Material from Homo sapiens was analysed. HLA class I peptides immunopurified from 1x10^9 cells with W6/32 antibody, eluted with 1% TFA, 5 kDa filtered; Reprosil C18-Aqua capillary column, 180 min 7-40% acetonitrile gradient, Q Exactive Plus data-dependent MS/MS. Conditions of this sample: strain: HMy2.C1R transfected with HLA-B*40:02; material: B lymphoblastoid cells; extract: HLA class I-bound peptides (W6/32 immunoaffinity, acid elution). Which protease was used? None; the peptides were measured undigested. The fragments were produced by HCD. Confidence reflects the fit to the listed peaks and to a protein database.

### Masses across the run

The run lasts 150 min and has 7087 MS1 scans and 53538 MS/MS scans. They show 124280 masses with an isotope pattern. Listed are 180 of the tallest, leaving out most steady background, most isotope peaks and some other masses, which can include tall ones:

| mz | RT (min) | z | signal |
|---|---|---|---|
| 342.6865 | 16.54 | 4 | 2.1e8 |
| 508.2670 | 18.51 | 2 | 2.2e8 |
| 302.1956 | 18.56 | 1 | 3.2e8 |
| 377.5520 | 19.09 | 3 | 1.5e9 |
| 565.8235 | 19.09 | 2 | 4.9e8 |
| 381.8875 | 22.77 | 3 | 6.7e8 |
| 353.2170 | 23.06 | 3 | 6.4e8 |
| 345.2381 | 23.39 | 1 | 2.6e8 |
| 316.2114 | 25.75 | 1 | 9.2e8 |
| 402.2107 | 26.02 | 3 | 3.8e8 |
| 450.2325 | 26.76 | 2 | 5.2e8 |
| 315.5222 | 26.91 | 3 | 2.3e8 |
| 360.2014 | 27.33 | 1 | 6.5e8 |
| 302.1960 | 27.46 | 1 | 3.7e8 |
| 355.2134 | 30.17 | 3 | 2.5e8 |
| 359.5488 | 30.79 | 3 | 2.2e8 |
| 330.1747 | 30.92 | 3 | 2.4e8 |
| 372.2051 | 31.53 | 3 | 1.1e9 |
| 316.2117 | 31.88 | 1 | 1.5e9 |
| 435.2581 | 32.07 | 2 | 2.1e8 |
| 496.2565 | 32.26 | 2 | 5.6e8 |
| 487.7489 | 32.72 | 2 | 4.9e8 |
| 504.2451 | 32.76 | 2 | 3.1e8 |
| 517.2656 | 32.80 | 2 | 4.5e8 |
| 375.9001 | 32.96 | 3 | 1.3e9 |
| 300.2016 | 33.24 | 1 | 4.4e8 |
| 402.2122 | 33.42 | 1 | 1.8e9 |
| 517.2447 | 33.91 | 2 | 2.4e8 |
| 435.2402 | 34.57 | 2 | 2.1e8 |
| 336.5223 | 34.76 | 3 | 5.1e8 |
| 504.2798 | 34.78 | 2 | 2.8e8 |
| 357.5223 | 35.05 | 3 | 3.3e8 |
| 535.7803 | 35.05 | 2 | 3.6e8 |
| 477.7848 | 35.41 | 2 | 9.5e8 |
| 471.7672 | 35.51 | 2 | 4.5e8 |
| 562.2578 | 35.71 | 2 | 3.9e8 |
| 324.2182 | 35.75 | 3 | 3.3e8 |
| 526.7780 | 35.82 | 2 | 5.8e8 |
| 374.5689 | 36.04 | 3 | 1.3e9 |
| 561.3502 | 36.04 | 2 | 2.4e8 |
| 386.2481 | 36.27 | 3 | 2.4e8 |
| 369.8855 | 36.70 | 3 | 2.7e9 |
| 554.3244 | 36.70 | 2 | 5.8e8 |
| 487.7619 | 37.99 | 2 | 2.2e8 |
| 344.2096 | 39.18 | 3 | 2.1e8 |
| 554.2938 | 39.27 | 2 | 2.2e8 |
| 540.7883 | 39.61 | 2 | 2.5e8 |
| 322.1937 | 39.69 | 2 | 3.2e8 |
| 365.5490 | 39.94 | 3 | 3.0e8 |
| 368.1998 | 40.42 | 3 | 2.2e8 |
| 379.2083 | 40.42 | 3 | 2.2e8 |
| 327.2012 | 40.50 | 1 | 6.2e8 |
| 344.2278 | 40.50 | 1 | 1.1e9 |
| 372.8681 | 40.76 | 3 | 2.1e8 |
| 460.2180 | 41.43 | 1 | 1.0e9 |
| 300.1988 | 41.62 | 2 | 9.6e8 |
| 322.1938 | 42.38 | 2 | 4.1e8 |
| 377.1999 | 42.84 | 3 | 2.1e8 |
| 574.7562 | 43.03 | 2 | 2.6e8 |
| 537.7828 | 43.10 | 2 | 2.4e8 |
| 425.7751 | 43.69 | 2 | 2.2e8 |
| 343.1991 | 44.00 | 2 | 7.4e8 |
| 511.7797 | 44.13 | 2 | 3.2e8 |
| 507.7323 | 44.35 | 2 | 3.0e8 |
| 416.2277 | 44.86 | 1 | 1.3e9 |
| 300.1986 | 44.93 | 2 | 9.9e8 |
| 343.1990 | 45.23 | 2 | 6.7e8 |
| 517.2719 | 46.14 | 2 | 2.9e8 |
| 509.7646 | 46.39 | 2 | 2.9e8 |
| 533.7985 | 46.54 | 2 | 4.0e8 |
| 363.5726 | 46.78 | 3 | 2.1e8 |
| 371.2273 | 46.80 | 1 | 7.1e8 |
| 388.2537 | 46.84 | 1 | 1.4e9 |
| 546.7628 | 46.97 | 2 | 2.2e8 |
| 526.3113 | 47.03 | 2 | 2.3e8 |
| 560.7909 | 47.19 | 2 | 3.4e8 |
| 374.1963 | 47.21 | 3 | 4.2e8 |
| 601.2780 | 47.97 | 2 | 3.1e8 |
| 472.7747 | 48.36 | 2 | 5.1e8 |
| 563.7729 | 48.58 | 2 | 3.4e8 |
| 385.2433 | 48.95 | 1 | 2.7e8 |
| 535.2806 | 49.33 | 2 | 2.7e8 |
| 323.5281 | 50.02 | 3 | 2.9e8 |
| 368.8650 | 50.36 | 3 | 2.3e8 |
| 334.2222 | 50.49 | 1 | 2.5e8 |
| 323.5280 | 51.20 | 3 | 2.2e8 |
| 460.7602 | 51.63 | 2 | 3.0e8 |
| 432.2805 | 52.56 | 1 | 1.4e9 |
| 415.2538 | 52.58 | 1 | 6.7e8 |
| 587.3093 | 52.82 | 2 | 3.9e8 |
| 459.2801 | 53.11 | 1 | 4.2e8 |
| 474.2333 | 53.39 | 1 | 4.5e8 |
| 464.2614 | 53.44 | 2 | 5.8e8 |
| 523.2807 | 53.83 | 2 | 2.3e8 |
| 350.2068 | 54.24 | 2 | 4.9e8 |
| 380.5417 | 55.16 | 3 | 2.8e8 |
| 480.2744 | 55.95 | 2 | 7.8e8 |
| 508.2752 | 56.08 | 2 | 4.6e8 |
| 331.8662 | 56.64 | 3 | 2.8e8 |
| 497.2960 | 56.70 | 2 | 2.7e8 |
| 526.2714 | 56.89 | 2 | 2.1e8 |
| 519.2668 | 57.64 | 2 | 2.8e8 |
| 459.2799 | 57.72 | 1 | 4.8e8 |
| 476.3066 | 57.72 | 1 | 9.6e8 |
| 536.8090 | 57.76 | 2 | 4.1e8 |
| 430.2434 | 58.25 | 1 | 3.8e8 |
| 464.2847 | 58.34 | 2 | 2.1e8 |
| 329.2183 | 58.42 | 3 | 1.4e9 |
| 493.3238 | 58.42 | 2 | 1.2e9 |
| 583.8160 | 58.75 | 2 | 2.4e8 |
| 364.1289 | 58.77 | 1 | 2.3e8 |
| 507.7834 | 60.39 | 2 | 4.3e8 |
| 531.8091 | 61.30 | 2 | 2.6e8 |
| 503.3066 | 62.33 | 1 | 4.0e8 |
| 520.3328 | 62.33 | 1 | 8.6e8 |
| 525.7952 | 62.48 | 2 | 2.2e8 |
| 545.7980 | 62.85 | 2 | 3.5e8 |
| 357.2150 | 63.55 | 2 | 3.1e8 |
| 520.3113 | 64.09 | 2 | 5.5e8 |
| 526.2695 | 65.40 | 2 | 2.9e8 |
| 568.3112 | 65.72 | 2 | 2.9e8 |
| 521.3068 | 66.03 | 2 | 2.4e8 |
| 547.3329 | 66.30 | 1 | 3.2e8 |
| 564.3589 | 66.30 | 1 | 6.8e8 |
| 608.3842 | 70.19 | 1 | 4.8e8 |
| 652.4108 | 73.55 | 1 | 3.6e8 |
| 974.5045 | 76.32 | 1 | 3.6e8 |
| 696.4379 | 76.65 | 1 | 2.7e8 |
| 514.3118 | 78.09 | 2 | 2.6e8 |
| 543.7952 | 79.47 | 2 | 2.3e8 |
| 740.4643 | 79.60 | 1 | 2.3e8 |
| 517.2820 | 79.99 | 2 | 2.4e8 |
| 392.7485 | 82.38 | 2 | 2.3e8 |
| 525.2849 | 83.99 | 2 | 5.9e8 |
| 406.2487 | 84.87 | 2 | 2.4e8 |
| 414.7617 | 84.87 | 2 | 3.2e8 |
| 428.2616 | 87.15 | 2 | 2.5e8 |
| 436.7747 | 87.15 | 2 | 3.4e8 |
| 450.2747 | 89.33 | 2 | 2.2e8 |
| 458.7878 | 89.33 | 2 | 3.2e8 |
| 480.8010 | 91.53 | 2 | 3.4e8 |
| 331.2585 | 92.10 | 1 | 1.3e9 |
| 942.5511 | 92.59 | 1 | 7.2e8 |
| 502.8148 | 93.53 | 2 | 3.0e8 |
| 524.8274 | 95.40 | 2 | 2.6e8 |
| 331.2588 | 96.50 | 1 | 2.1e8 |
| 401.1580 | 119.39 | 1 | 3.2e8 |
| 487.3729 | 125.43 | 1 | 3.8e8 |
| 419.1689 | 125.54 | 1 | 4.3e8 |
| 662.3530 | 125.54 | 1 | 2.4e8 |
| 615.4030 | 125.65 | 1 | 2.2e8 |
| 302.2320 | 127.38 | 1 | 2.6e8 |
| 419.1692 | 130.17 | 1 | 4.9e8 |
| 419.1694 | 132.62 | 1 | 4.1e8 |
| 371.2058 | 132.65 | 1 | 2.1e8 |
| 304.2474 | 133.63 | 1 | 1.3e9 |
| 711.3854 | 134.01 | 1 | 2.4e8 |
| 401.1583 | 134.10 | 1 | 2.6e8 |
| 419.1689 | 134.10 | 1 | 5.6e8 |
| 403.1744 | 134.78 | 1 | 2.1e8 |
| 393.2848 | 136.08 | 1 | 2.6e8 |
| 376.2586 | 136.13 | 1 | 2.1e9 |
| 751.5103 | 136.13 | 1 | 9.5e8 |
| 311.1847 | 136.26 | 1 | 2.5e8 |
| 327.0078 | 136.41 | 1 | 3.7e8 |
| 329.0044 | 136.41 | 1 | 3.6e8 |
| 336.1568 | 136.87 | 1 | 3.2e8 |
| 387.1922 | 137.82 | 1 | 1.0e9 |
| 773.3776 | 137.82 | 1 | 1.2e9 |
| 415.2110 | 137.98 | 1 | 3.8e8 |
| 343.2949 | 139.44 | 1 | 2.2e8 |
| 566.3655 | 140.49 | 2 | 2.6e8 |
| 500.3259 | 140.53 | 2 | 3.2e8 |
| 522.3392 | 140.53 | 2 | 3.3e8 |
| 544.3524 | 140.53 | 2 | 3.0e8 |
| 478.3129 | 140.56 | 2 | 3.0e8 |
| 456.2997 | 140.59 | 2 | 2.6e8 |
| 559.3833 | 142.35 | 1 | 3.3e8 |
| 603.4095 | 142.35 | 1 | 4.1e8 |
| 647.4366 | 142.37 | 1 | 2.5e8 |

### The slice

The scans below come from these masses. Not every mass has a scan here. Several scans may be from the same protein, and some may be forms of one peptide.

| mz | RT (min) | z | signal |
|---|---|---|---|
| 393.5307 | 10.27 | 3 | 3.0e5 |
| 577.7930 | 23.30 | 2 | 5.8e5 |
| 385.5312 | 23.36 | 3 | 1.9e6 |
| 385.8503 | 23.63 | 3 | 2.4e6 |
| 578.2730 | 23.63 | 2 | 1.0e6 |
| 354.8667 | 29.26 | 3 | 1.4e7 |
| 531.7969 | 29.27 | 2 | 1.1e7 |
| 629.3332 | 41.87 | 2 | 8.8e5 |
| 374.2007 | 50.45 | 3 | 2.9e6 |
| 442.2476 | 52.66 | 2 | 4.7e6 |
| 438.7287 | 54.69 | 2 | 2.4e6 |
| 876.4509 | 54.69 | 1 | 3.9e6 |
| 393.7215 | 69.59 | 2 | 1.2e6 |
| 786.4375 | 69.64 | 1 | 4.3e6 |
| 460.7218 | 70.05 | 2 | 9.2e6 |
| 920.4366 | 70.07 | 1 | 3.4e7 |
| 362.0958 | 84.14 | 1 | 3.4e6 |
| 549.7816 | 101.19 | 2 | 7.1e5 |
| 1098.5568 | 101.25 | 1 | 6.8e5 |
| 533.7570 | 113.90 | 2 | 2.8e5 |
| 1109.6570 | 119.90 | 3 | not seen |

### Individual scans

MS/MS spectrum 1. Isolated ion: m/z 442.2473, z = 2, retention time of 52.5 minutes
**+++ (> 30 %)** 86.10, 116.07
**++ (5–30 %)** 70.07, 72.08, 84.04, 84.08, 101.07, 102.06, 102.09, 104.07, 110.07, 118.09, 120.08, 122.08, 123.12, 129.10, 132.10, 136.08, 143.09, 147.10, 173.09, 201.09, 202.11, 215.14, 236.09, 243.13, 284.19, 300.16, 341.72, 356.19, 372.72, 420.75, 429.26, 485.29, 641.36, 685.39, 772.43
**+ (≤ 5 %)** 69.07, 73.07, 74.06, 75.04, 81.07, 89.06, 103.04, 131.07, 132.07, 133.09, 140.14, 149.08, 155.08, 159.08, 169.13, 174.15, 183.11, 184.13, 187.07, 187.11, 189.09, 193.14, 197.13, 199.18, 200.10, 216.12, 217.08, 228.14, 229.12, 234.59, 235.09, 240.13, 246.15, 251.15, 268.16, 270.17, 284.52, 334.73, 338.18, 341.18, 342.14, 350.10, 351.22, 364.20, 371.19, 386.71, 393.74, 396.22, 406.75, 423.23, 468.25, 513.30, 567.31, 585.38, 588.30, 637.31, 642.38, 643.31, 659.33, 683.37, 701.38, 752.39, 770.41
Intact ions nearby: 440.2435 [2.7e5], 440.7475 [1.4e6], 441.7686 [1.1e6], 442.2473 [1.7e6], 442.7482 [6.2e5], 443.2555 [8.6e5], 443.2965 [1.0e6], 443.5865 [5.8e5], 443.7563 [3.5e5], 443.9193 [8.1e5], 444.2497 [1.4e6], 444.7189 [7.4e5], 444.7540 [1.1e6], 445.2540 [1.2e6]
Best match: AEVAPVAQV 80%
Source protein: Condensin-2 complex subunit D3 (NCAPD3, P42695), if the peptide is right
Ion assignments:
imm P	70.07
imm V	72.08
imm E-H2O	84.04
imm Q	101.07
imm E	102.06
y1	118.09
a2	173.09
b2	201.09
y2-H2O	228.14
y2-NH3	229.12
y2	246.15
b3	300.16
b4	371.19
b5	468.25
y5	513.30
Another precursor seems to contribute: IETAIHSL (2+), giving y1 132.10, b2 243.13, y3 356.19, y6 641.36, b7 752.39, y7 770.41

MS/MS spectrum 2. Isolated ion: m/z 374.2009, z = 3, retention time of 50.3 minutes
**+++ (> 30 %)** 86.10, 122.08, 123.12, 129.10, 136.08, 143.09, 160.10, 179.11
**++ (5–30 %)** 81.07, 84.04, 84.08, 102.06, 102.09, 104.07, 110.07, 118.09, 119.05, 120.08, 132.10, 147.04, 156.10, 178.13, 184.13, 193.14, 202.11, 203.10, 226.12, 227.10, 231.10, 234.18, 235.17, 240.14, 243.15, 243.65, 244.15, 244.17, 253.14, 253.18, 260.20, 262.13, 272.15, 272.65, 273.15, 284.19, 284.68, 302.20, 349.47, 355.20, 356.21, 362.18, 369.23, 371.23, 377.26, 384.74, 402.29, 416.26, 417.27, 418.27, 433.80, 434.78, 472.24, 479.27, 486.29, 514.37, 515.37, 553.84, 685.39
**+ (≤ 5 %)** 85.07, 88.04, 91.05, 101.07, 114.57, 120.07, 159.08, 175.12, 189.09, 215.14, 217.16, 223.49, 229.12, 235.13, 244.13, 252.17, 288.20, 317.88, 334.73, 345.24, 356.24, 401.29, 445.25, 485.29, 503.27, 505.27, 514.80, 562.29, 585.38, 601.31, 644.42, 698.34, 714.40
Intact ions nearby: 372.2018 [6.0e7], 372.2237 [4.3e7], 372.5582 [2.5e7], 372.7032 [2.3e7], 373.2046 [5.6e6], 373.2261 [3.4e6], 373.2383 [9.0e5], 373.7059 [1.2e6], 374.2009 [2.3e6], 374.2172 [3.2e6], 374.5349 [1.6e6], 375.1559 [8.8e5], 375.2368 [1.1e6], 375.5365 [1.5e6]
Best match: YDKIDPEKL 99%
Source protein: Acyl carrier protein, mitochondrial (NDUFAB1, O14561)
Ion assignments:
imm E-H2O	84.04
imm K-NH3	84.08
imm L/I	86.10
imm D	88.04
imm E	102.06
y1	132.10
imm Y	136.08
y4-NH3^2	235.13
y4^2	243.65
y2	260.20
int. PEK	355.20
y3-H2O	371.23
int. DKID	472.24
y8^2	479.27
y4	486.29
y5	601.31
y6	714.40

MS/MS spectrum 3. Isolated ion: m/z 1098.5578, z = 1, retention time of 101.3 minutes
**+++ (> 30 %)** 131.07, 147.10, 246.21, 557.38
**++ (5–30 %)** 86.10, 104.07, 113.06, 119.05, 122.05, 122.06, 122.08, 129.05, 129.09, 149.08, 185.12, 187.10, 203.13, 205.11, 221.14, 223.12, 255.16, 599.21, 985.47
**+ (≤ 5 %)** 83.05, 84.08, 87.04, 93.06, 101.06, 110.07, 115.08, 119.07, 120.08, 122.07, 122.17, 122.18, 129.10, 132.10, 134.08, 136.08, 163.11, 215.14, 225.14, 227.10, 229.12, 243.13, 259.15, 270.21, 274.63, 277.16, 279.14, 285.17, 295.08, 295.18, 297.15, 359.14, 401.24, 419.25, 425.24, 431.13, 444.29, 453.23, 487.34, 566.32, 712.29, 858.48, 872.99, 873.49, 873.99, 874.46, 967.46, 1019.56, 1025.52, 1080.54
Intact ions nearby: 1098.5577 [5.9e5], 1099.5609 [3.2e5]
Best match: [Gln->pyro-Glu]-QEWDGLVRI 90%
Source protein: Dimethyladenosine transferase (DIMT1, Q9UNQ2)
Ion assignments:
imm L/I	86.10
y1	132.10
y5	557.38
b5	599.21
b6	712.29
y7	858.48
b8	967.46
precursor-H2O	1080.54

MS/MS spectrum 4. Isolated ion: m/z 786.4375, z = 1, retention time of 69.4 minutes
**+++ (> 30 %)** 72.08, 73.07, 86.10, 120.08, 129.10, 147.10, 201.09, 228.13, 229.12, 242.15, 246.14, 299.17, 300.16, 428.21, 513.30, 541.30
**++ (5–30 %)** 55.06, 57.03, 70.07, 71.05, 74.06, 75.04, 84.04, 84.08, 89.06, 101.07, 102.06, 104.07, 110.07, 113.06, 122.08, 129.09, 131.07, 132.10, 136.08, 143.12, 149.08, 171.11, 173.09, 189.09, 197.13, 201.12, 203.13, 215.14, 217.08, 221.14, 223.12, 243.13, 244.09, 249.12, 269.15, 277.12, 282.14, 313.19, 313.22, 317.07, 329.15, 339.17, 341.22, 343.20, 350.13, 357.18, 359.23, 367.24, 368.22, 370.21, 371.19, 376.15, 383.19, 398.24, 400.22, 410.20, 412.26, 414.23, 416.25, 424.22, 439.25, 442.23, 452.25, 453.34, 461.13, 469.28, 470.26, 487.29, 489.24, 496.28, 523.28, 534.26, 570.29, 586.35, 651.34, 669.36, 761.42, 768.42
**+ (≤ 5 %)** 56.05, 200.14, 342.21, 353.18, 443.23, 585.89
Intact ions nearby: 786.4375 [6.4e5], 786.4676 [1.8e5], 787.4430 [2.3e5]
Best match: AEVAGLQV 99%
Source protein: Phosphatidylinositol 3,4,5-trisphosphate-dependent Rac exchanger 1 protein (PREX1, Q8TCU6)
Ion assignments:
imm V	72.08
imm E-H2O	84.04
imm L/I	86.10
imm Q	101.07
imm E	102.06
a2	173.09
b2	201.09
y2-H2O	228.13
int. AGL	242.15
y2	246.14
int. GLQ	299.17
b3	300.16
y3-H2O	341.22
a4	343.20
b4-H2O	353.18
int. EVAG	357.18
y3	359.23
int. AGLQ	370.21
b4	371.19
y4-H2O	398.24
a5	400.22
b5-H2O	410.20
y4	416.25
b5	428.21
y5-NH3	470.26
y5	487.29
a6	513.30
b6-H2O	523.28
b6	541.30
y6	586.35
b7-H2O	651.34
b7	669.36
precursor-H2O	768.42

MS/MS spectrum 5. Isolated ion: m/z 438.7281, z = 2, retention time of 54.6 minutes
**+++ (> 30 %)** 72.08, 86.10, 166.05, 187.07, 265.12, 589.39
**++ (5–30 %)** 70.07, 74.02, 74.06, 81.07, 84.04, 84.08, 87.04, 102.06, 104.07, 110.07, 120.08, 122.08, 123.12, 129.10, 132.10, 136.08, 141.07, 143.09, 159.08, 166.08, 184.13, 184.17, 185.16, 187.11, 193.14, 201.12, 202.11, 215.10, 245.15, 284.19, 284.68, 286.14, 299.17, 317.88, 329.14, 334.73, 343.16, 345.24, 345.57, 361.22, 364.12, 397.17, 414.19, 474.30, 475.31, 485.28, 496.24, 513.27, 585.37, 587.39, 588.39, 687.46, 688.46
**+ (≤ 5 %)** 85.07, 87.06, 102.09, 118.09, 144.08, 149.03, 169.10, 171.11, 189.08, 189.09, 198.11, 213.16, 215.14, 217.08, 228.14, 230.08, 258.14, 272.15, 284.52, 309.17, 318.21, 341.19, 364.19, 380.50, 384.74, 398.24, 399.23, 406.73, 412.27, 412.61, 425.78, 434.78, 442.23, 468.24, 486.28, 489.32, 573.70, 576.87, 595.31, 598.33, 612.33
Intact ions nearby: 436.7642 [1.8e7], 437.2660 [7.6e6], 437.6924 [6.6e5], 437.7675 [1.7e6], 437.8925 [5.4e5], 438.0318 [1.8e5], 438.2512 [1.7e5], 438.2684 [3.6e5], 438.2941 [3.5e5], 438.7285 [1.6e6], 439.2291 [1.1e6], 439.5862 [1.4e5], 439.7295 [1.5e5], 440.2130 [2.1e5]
Best match: VDNLAVVM[Oxidation] 99%
Source protein: Sestrin-2 (SESN2, P58004)
Ion assignments:
imm V	72.08
imm L/I	86.10
imm N	87.06
y1-CH4SO	102.06
y1	166.05
a2	187.11
y2-CH4SO	201.12
b2	215.10
y2	265.12
int. NLA	299.17
b3	329.14
int. DNL	343.16
y3	364.19
int. NLAV	398.24
precursor-CH4SO^2	406.73
b4	442.23
b5-NH3	496.24
b5	513.27
b6-NH3	595.31
b6	612.33

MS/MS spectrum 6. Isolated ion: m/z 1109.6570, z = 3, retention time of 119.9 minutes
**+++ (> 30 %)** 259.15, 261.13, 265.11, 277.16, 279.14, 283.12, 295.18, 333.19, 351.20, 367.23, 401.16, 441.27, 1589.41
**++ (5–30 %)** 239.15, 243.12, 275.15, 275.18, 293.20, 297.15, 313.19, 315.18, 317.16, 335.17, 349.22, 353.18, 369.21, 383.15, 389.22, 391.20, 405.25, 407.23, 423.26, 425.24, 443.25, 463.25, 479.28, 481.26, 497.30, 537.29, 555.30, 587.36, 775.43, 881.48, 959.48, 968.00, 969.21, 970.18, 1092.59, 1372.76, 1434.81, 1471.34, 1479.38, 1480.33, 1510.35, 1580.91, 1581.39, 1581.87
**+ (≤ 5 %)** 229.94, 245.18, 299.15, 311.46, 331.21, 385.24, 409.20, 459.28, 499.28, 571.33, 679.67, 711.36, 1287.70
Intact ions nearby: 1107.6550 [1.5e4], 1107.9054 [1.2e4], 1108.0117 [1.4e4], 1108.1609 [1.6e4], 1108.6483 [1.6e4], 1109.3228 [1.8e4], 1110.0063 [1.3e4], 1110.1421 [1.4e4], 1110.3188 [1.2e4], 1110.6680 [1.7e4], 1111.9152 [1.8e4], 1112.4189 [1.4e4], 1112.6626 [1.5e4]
Best match: no confident match

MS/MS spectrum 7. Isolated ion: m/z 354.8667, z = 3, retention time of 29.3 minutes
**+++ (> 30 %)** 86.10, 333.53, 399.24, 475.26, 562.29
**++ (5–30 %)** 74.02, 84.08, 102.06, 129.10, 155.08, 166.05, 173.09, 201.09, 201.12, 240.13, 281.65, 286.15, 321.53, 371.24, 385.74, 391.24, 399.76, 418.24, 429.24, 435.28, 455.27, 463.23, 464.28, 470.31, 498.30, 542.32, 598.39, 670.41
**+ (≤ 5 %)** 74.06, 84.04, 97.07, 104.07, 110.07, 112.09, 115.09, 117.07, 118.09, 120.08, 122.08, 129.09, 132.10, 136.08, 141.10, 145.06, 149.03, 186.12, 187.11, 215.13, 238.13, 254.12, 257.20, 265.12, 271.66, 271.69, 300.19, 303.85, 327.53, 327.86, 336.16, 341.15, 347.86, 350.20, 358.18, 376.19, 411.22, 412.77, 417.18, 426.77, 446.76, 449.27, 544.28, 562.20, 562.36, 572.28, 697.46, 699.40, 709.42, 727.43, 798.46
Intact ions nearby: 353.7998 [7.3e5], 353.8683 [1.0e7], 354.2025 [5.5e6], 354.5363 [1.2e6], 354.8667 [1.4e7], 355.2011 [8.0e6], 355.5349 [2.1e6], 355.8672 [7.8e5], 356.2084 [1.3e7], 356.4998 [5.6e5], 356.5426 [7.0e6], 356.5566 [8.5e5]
Best match: AEKKIEVVM[Oxidation] 90%
Source protein: Protein furry homolog-like (FRYL, O94915)
Ion assignments:
imm E-H2O	84.04
imm K-NH3	84.08
imm L/I	86.10
imm E	102.06
y1	166.05
a2	173.09
b2	201.09
y2-CH4SO	201.12
y2	265.12
y3-CH4SO	300.19
precursor-CH4SO^3	333.53
b6^2	350.20
y4-CH4SO	429.24
b8^2	449.27
y5-CH4SO	542.32
y6-CH4SO	670.41
b6	699.40

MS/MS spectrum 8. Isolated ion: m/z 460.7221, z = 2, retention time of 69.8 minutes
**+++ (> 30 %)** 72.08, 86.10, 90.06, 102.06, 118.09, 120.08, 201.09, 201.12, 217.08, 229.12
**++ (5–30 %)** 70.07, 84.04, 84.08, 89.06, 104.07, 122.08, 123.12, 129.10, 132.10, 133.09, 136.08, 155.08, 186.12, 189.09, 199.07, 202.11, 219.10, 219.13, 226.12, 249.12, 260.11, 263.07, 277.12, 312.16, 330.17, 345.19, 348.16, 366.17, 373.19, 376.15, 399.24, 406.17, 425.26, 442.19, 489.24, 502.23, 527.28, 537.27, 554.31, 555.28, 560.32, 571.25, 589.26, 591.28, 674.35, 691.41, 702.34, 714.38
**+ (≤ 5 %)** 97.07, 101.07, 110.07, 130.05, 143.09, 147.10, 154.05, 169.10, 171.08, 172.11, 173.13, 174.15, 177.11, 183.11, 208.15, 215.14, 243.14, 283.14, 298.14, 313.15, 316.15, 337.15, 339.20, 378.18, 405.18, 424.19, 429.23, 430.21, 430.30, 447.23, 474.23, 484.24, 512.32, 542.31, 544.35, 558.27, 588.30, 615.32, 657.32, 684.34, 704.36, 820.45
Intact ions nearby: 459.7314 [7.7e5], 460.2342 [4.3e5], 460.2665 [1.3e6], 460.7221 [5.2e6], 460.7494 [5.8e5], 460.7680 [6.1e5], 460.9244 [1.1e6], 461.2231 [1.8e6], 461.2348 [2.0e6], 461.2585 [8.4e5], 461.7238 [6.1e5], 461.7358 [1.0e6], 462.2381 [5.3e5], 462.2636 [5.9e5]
Best match: SELPGAFEA 99%
Source protein: Calpain small subunit 1 (CAPNS1, P04632)
Ion assignments:
imm P	70.07
imm E-H2O	84.04
imm L/I	86.10
y1	90.06
imm E	102.06
imm F	120.08
a2	189.09
b2-H2O	199.07
y2-H2O	201.09
b2	217.08
y2	219.10
int. PGA	226.12
b3-H2O	312.16
b3	330.17
int. LPGA	339.20
y3-H2O	348.16
y3	366.17
int. PGAF	373.19
int. GAFE	405.18
b5	484.24
int. PGAFE	502.23
a6	527.28
b6-H2O	537.27
b6	555.28
y6	591.28
a7	674.35
b7-H2O	684.34
b7	702.34
y7	704.36

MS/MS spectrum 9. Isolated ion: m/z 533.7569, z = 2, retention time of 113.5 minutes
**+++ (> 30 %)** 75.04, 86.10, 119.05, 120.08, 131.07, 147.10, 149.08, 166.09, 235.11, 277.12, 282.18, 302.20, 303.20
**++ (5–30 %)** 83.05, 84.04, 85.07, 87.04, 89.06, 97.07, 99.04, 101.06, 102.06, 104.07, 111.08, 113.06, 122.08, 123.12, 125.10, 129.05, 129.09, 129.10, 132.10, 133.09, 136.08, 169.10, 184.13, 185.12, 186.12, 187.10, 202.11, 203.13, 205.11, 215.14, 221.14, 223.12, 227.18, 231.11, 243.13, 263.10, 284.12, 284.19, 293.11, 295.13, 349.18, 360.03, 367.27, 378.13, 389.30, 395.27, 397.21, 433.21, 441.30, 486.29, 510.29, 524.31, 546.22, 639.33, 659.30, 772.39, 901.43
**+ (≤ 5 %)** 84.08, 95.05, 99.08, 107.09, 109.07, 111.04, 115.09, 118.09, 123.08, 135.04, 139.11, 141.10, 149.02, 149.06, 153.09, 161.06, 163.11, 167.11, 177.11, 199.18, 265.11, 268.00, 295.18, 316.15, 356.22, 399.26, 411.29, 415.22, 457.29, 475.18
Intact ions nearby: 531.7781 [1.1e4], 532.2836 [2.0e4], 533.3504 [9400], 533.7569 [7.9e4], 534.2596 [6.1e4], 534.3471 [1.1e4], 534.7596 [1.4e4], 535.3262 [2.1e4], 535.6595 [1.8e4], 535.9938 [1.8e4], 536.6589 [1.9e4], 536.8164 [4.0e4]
Best match: DFDPALLEF 99%
Source protein: Protein preY, mitochondrial (PYURF, Q96I23)
Ion assignments:
imm E-H2O	84.04
imm L/I	86.10
imm E	102.06
imm F	120.08
y1	166.09
a2	235.11
b2	263.10
y2-H2O	277.12
int. PAL	282.18
int. DPA	284.12
y2	295.13
int. LLE	356.22
b3	378.13
int. PALL	395.27
int. DPAL	397.21
b4	475.18
int. PALLE	524.31
b5	546.22
b6	659.30
b7	772.39
b8	901.43

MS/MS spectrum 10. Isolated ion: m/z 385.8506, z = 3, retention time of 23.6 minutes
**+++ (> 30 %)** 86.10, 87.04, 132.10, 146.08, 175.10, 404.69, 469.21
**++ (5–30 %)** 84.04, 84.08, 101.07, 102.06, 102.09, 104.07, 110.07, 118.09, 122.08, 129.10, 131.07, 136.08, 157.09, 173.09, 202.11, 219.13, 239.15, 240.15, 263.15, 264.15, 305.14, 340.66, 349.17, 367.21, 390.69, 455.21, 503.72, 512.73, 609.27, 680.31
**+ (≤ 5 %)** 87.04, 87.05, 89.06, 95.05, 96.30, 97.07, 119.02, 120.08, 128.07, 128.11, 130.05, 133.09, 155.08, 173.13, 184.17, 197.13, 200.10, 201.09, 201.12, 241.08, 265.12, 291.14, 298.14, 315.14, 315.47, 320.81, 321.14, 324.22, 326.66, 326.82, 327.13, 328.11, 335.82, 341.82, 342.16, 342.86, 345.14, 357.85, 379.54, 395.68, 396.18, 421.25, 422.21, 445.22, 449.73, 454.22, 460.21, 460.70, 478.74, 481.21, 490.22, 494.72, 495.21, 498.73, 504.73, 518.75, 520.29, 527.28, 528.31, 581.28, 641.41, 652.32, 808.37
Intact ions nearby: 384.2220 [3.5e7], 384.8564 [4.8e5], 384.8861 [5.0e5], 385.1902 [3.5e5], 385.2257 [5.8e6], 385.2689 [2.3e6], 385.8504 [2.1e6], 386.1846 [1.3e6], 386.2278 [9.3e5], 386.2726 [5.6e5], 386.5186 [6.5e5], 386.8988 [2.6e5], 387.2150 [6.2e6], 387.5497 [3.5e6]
Best match: AERDHAQESL 99%
Source protein: DNA-dependent metalloprotease SPRTN (SPRTN, Q9H040)
Ion assignments:
imm E-H2O	84.04
imm L/I	86.10
imm Q	101.07
imm E	102.06
imm H	110.07
y1	132.10
a2	173.09
b2	201.09
y2-H2O	201.12
y2	219.13
b5^2	305.14
int. QES-H2O	327.13
b6^2	340.66
int. QES	345.14
b7-H2O^2	395.68
b7-NH3^2	396.18
b7^2	404.69
b8-NH3^2	460.70
b8^2	469.21
b9-H2O^2	503.72
b9^2	512.73
a5	581.28
b5	609.27
a6	652.32
b6	680.31
b7	808.37

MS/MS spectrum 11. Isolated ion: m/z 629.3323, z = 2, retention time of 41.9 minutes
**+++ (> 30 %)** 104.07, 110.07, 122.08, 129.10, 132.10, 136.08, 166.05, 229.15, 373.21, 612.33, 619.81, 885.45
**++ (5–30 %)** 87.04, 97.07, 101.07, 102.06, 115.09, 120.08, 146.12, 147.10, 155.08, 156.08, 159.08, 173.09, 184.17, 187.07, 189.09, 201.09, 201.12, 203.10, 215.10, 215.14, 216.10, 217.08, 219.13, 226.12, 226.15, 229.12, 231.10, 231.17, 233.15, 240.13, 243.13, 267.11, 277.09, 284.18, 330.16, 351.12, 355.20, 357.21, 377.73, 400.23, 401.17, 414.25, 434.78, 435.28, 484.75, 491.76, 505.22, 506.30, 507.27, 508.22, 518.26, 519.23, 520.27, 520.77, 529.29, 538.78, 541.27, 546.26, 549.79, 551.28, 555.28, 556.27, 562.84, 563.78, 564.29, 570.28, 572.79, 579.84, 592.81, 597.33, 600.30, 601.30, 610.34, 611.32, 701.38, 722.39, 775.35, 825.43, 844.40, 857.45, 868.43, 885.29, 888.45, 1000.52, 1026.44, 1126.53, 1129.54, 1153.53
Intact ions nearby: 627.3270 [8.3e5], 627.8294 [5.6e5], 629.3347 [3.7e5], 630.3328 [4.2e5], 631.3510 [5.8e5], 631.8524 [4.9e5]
Best match: KERPPNYPGSL 99%
Source protein: Sacsin (SACS, Q9NZJ4)
Ion assignments:
imm E	102.06
y1	132.10
imm Y	136.08
y2-H2O	201.12
y2	219.13
b2-H2O	240.13
y4-H2O	355.20
y4	373.21
b3	414.25
b8^2	491.76
y5-H2O	518.26
b9^2	520.27
b10-NH3^2	555.28
b10^2	563.78
b6	722.39
y8	844.40
b7-NH3	868.43
b7	885.45
y9	1000.52

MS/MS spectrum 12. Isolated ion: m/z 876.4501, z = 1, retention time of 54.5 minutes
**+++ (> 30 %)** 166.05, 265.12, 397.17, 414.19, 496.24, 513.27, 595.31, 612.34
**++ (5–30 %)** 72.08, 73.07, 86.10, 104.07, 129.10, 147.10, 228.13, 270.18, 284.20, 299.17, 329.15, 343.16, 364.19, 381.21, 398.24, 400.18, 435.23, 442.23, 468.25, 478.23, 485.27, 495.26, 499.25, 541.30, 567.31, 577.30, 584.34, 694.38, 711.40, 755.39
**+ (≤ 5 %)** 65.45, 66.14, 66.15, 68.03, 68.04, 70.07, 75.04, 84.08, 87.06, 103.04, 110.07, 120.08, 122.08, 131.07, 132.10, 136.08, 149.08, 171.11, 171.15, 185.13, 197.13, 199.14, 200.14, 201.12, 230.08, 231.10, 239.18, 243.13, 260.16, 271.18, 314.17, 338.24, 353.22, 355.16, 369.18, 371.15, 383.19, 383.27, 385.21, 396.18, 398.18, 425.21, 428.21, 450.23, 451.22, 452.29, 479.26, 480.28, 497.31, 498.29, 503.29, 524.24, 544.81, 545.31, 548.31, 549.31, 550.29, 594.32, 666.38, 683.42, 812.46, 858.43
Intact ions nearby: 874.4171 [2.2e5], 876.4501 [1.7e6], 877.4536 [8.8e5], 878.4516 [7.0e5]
Same neutral mass as scan 5, in a different charge state and at about the same time. The peaks in common include that scan's b3, b4, b5, b6, y1, y2 and y3.
Best match: VDNLAVVM[Oxidation] 99%
Source protein: Sestrin-2 (SESN2, P58004)
Ion assignments:
imm V	72.08
imm L/I	86.10
imm N	87.06
y1	166.05
int. AV	171.11
int. VV-CO	171.15
int. LA	185.13
int. VV	199.14
int. NL-CO	200.14
y2-CH4SO	201.12
int. NL	228.13
int. DN	230.08
y2	265.12
int. AVV	270.18
int. LAV	284.20
int. NLA	299.17
b3	329.15
int. DNL	343.16
y3	364.19
int. LAVV	383.27
int. NLAV	398.24
b4-NH3	425.21
y4	435.23
b4	442.23
a5	485.27
b5-H2O	495.26
b5-NH3	496.24
b5	513.27
y5	548.31
a6	584.34
b6-H2O	594.32
b6-NH3	595.31
b6	612.34
b7-NH3	694.38
b7	711.40
precursor-CH4SO	812.46
precursor-H2O	858.43

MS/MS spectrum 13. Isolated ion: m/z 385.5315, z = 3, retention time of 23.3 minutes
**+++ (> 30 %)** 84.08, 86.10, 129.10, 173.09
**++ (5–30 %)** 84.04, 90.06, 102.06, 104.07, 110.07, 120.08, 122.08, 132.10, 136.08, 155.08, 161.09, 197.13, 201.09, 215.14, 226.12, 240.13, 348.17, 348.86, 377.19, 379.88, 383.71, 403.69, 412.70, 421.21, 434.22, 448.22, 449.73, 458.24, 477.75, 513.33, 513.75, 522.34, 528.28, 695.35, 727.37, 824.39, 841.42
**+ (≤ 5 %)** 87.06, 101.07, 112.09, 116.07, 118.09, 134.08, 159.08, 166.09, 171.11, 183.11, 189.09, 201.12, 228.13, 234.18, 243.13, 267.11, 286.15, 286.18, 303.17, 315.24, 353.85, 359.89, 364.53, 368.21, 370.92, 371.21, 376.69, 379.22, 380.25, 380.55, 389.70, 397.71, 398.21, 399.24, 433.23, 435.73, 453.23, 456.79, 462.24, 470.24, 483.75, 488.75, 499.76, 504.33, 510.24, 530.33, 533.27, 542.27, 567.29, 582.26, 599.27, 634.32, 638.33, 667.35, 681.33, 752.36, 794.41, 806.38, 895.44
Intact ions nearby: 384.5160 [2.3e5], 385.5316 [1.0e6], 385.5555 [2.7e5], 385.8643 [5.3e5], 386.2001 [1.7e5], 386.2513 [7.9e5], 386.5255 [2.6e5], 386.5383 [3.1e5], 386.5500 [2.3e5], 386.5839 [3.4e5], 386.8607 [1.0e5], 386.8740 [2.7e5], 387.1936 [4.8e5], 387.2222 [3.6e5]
Best match: AEINKSDHVAA 99%
Source protein: Sacsin (SACS, Q9NZJ4)
Ion assignments:
imm E-H2O	84.04
imm K-NH3	84.08
imm L/I	86.10
imm N	87.06
y1	90.06
imm E	102.06
imm H	110.07
y2	161.09
a2	173.09
b2	201.09
a3	286.18
y8-NH3^2	412.70
y8^2	421.21
b8^2	448.22
y9^2	477.75
b9-H2O^2	488.75
b10^2	533.27
y10^2	542.27
y6	599.27
y7	727.37
y8-NH3	824.39
y8	841.42
b8	895.44

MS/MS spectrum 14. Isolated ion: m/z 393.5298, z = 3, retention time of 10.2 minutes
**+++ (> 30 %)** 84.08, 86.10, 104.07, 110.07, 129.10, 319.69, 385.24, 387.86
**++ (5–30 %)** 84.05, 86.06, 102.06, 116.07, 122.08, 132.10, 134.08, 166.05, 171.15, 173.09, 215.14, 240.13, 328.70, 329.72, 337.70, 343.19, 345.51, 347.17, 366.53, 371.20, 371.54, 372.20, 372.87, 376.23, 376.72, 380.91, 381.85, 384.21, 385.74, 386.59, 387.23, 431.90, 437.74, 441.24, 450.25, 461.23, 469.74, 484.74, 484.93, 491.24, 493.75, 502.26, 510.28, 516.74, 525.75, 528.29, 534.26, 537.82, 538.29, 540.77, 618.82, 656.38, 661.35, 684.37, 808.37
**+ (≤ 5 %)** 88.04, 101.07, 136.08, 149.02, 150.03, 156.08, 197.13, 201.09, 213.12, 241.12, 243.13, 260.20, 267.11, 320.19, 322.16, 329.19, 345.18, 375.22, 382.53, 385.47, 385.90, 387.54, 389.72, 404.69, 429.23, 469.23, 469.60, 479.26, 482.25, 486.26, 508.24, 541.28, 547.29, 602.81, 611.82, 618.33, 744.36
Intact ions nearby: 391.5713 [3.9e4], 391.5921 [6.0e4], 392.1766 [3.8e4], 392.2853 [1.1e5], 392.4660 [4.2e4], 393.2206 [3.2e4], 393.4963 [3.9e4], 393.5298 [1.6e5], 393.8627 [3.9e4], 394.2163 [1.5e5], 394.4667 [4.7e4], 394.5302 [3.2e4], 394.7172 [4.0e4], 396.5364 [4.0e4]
Best match: KEIDNEKRM[Oxidation] 90%
Source protein: E3 ubiquitin-protein ligase Itchy homolog (ITCH, Q96J02)
Ion assignments:
imm E-H2O	84.05
imm K-NH3	84.08
imm L/I	86.10
imm D	88.04
imm E	102.06
y1	166.05
b2-H2O	240.13
b2-NH3	241.12
y2	322.16
y5^2	347.17
precursor-CH4SO^3	372.20
precursor-NH3^3	387.86
y6^2	404.69
y7-CH4SO^2	429.23
y3	450.25
y7^2	461.23
b4-NH3	469.23
b4	486.26
y8-CH4SO^2	493.75
y8-H2O^2	516.74
y8^2	525.75
y6-CH4SO	744.36
y6	808.37

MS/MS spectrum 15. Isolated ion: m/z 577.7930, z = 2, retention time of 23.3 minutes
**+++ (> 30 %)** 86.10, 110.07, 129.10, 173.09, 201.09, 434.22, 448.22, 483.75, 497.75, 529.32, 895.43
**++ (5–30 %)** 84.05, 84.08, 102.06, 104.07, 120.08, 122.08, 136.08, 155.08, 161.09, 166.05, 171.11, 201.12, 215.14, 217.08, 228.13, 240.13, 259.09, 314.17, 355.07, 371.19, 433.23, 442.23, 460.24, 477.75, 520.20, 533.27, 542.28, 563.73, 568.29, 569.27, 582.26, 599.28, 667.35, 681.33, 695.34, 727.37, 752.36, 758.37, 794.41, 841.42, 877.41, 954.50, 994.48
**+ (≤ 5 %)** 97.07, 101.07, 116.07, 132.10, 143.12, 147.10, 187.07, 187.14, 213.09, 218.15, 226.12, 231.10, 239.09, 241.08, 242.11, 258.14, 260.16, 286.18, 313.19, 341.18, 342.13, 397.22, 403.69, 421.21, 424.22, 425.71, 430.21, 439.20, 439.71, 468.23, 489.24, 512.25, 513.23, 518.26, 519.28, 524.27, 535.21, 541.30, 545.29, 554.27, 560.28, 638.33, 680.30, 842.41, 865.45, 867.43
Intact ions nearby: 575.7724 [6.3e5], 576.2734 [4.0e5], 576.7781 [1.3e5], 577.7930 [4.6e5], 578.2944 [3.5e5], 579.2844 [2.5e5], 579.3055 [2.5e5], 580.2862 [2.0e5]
Same neutral mass as scan 13, in a different charge state and at about the same time. Recurring here: that scan's b10^2, y2, y6, y7, y8, y8^2, y9^2 and y10^2.
Best match: AEINKSDHVAA 99%
Source protein: Sacsin (SACS, Q9NZJ4)
Ion assignments:
imm E-H2O	84.05
imm K-NH3	84.08
imm L/I	86.10
imm E	102.06
imm H	110.07
int. VA-CO	143.12
y2	161.09
int. VA	171.11
a2	173.09
b2	201.09
int. IN	228.13
y3	260.16
a3	286.18
b3	314.17
y4	397.22
y8^2	421.21
b8-NH3^2	439.71
b8^2	448.22
y9^2	477.75
b9-NH3^2	489.24
b9^2	497.75
y5	512.25
b10-H2O^2	524.27
b10^2	533.27
y10^2	542.28
precursor-NH3^2	569.27
y6	599.28
y7	727.37
b7	758.37
y8	841.42
a8	867.43
b8-H2O	877.41
b8	895.43
y9	954.50
b9	994.48

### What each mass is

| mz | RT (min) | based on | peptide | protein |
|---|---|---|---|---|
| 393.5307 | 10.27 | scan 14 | KEIDNEKRM[Oxidation] | ITCH |
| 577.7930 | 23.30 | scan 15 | AEINKSDHVAA | SACS |
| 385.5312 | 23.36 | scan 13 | AEINKSDHVAA | SACS |
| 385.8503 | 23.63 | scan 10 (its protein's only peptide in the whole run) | AERDHAQESL | SPRTN (rests on one peptide) |
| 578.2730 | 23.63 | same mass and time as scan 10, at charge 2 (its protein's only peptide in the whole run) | AERDHAQESL | SPRTN (rests on one peptide) |
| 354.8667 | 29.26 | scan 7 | AEKKIEVVM[Oxidation] | FRYL |
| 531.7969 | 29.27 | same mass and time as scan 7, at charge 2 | AEKKIEVVM[Oxidation] | FRYL |
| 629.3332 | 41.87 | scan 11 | KERPPNYPGSL | SACS |
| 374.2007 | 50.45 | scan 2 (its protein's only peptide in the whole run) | YDKIDPEKL | NDUFAB1 (rests on one peptide) |
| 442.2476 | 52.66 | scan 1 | AEVAPVAQV (uncertain) | NCAPD3, if the peptide is right |
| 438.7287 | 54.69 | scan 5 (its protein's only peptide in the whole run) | VDNLAVVM[Oxidation] | SESN2 (rests on one peptide) |
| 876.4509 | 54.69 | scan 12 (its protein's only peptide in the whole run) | VDNLAVVM[Oxidation] | SESN2 (rests on one peptide) |
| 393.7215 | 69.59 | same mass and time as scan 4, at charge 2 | AEVAGLQV | PREX1 |
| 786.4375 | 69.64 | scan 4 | AEVAGLQV | PREX1 |
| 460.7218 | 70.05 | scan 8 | SELPGAFEA | CAPNS1 |
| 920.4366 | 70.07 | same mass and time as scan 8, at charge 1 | SELPGAFEA | CAPNS1 |
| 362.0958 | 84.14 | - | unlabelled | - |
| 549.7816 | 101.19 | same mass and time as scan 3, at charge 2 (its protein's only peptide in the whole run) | [Gln->pyro-Glu]-QEWDGLVRI | DIMT1 (rests on one peptide) |
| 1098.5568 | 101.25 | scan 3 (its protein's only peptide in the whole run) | [Gln->pyro-Glu]-QEWDGLVRI | DIMT1 (rests on one peptide) |
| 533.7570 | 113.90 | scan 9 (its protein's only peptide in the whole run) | DFDPALLEF | PYURF (rests on one peptide) |
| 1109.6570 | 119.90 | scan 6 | unlabelled | - |

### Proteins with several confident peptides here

- Scans 11, 13 and 15: 2 peptides of Sacsin (SACS, Q9NZJ4). These scans cover residues 1161-1171 and 2171-2181 of its 4579 residues.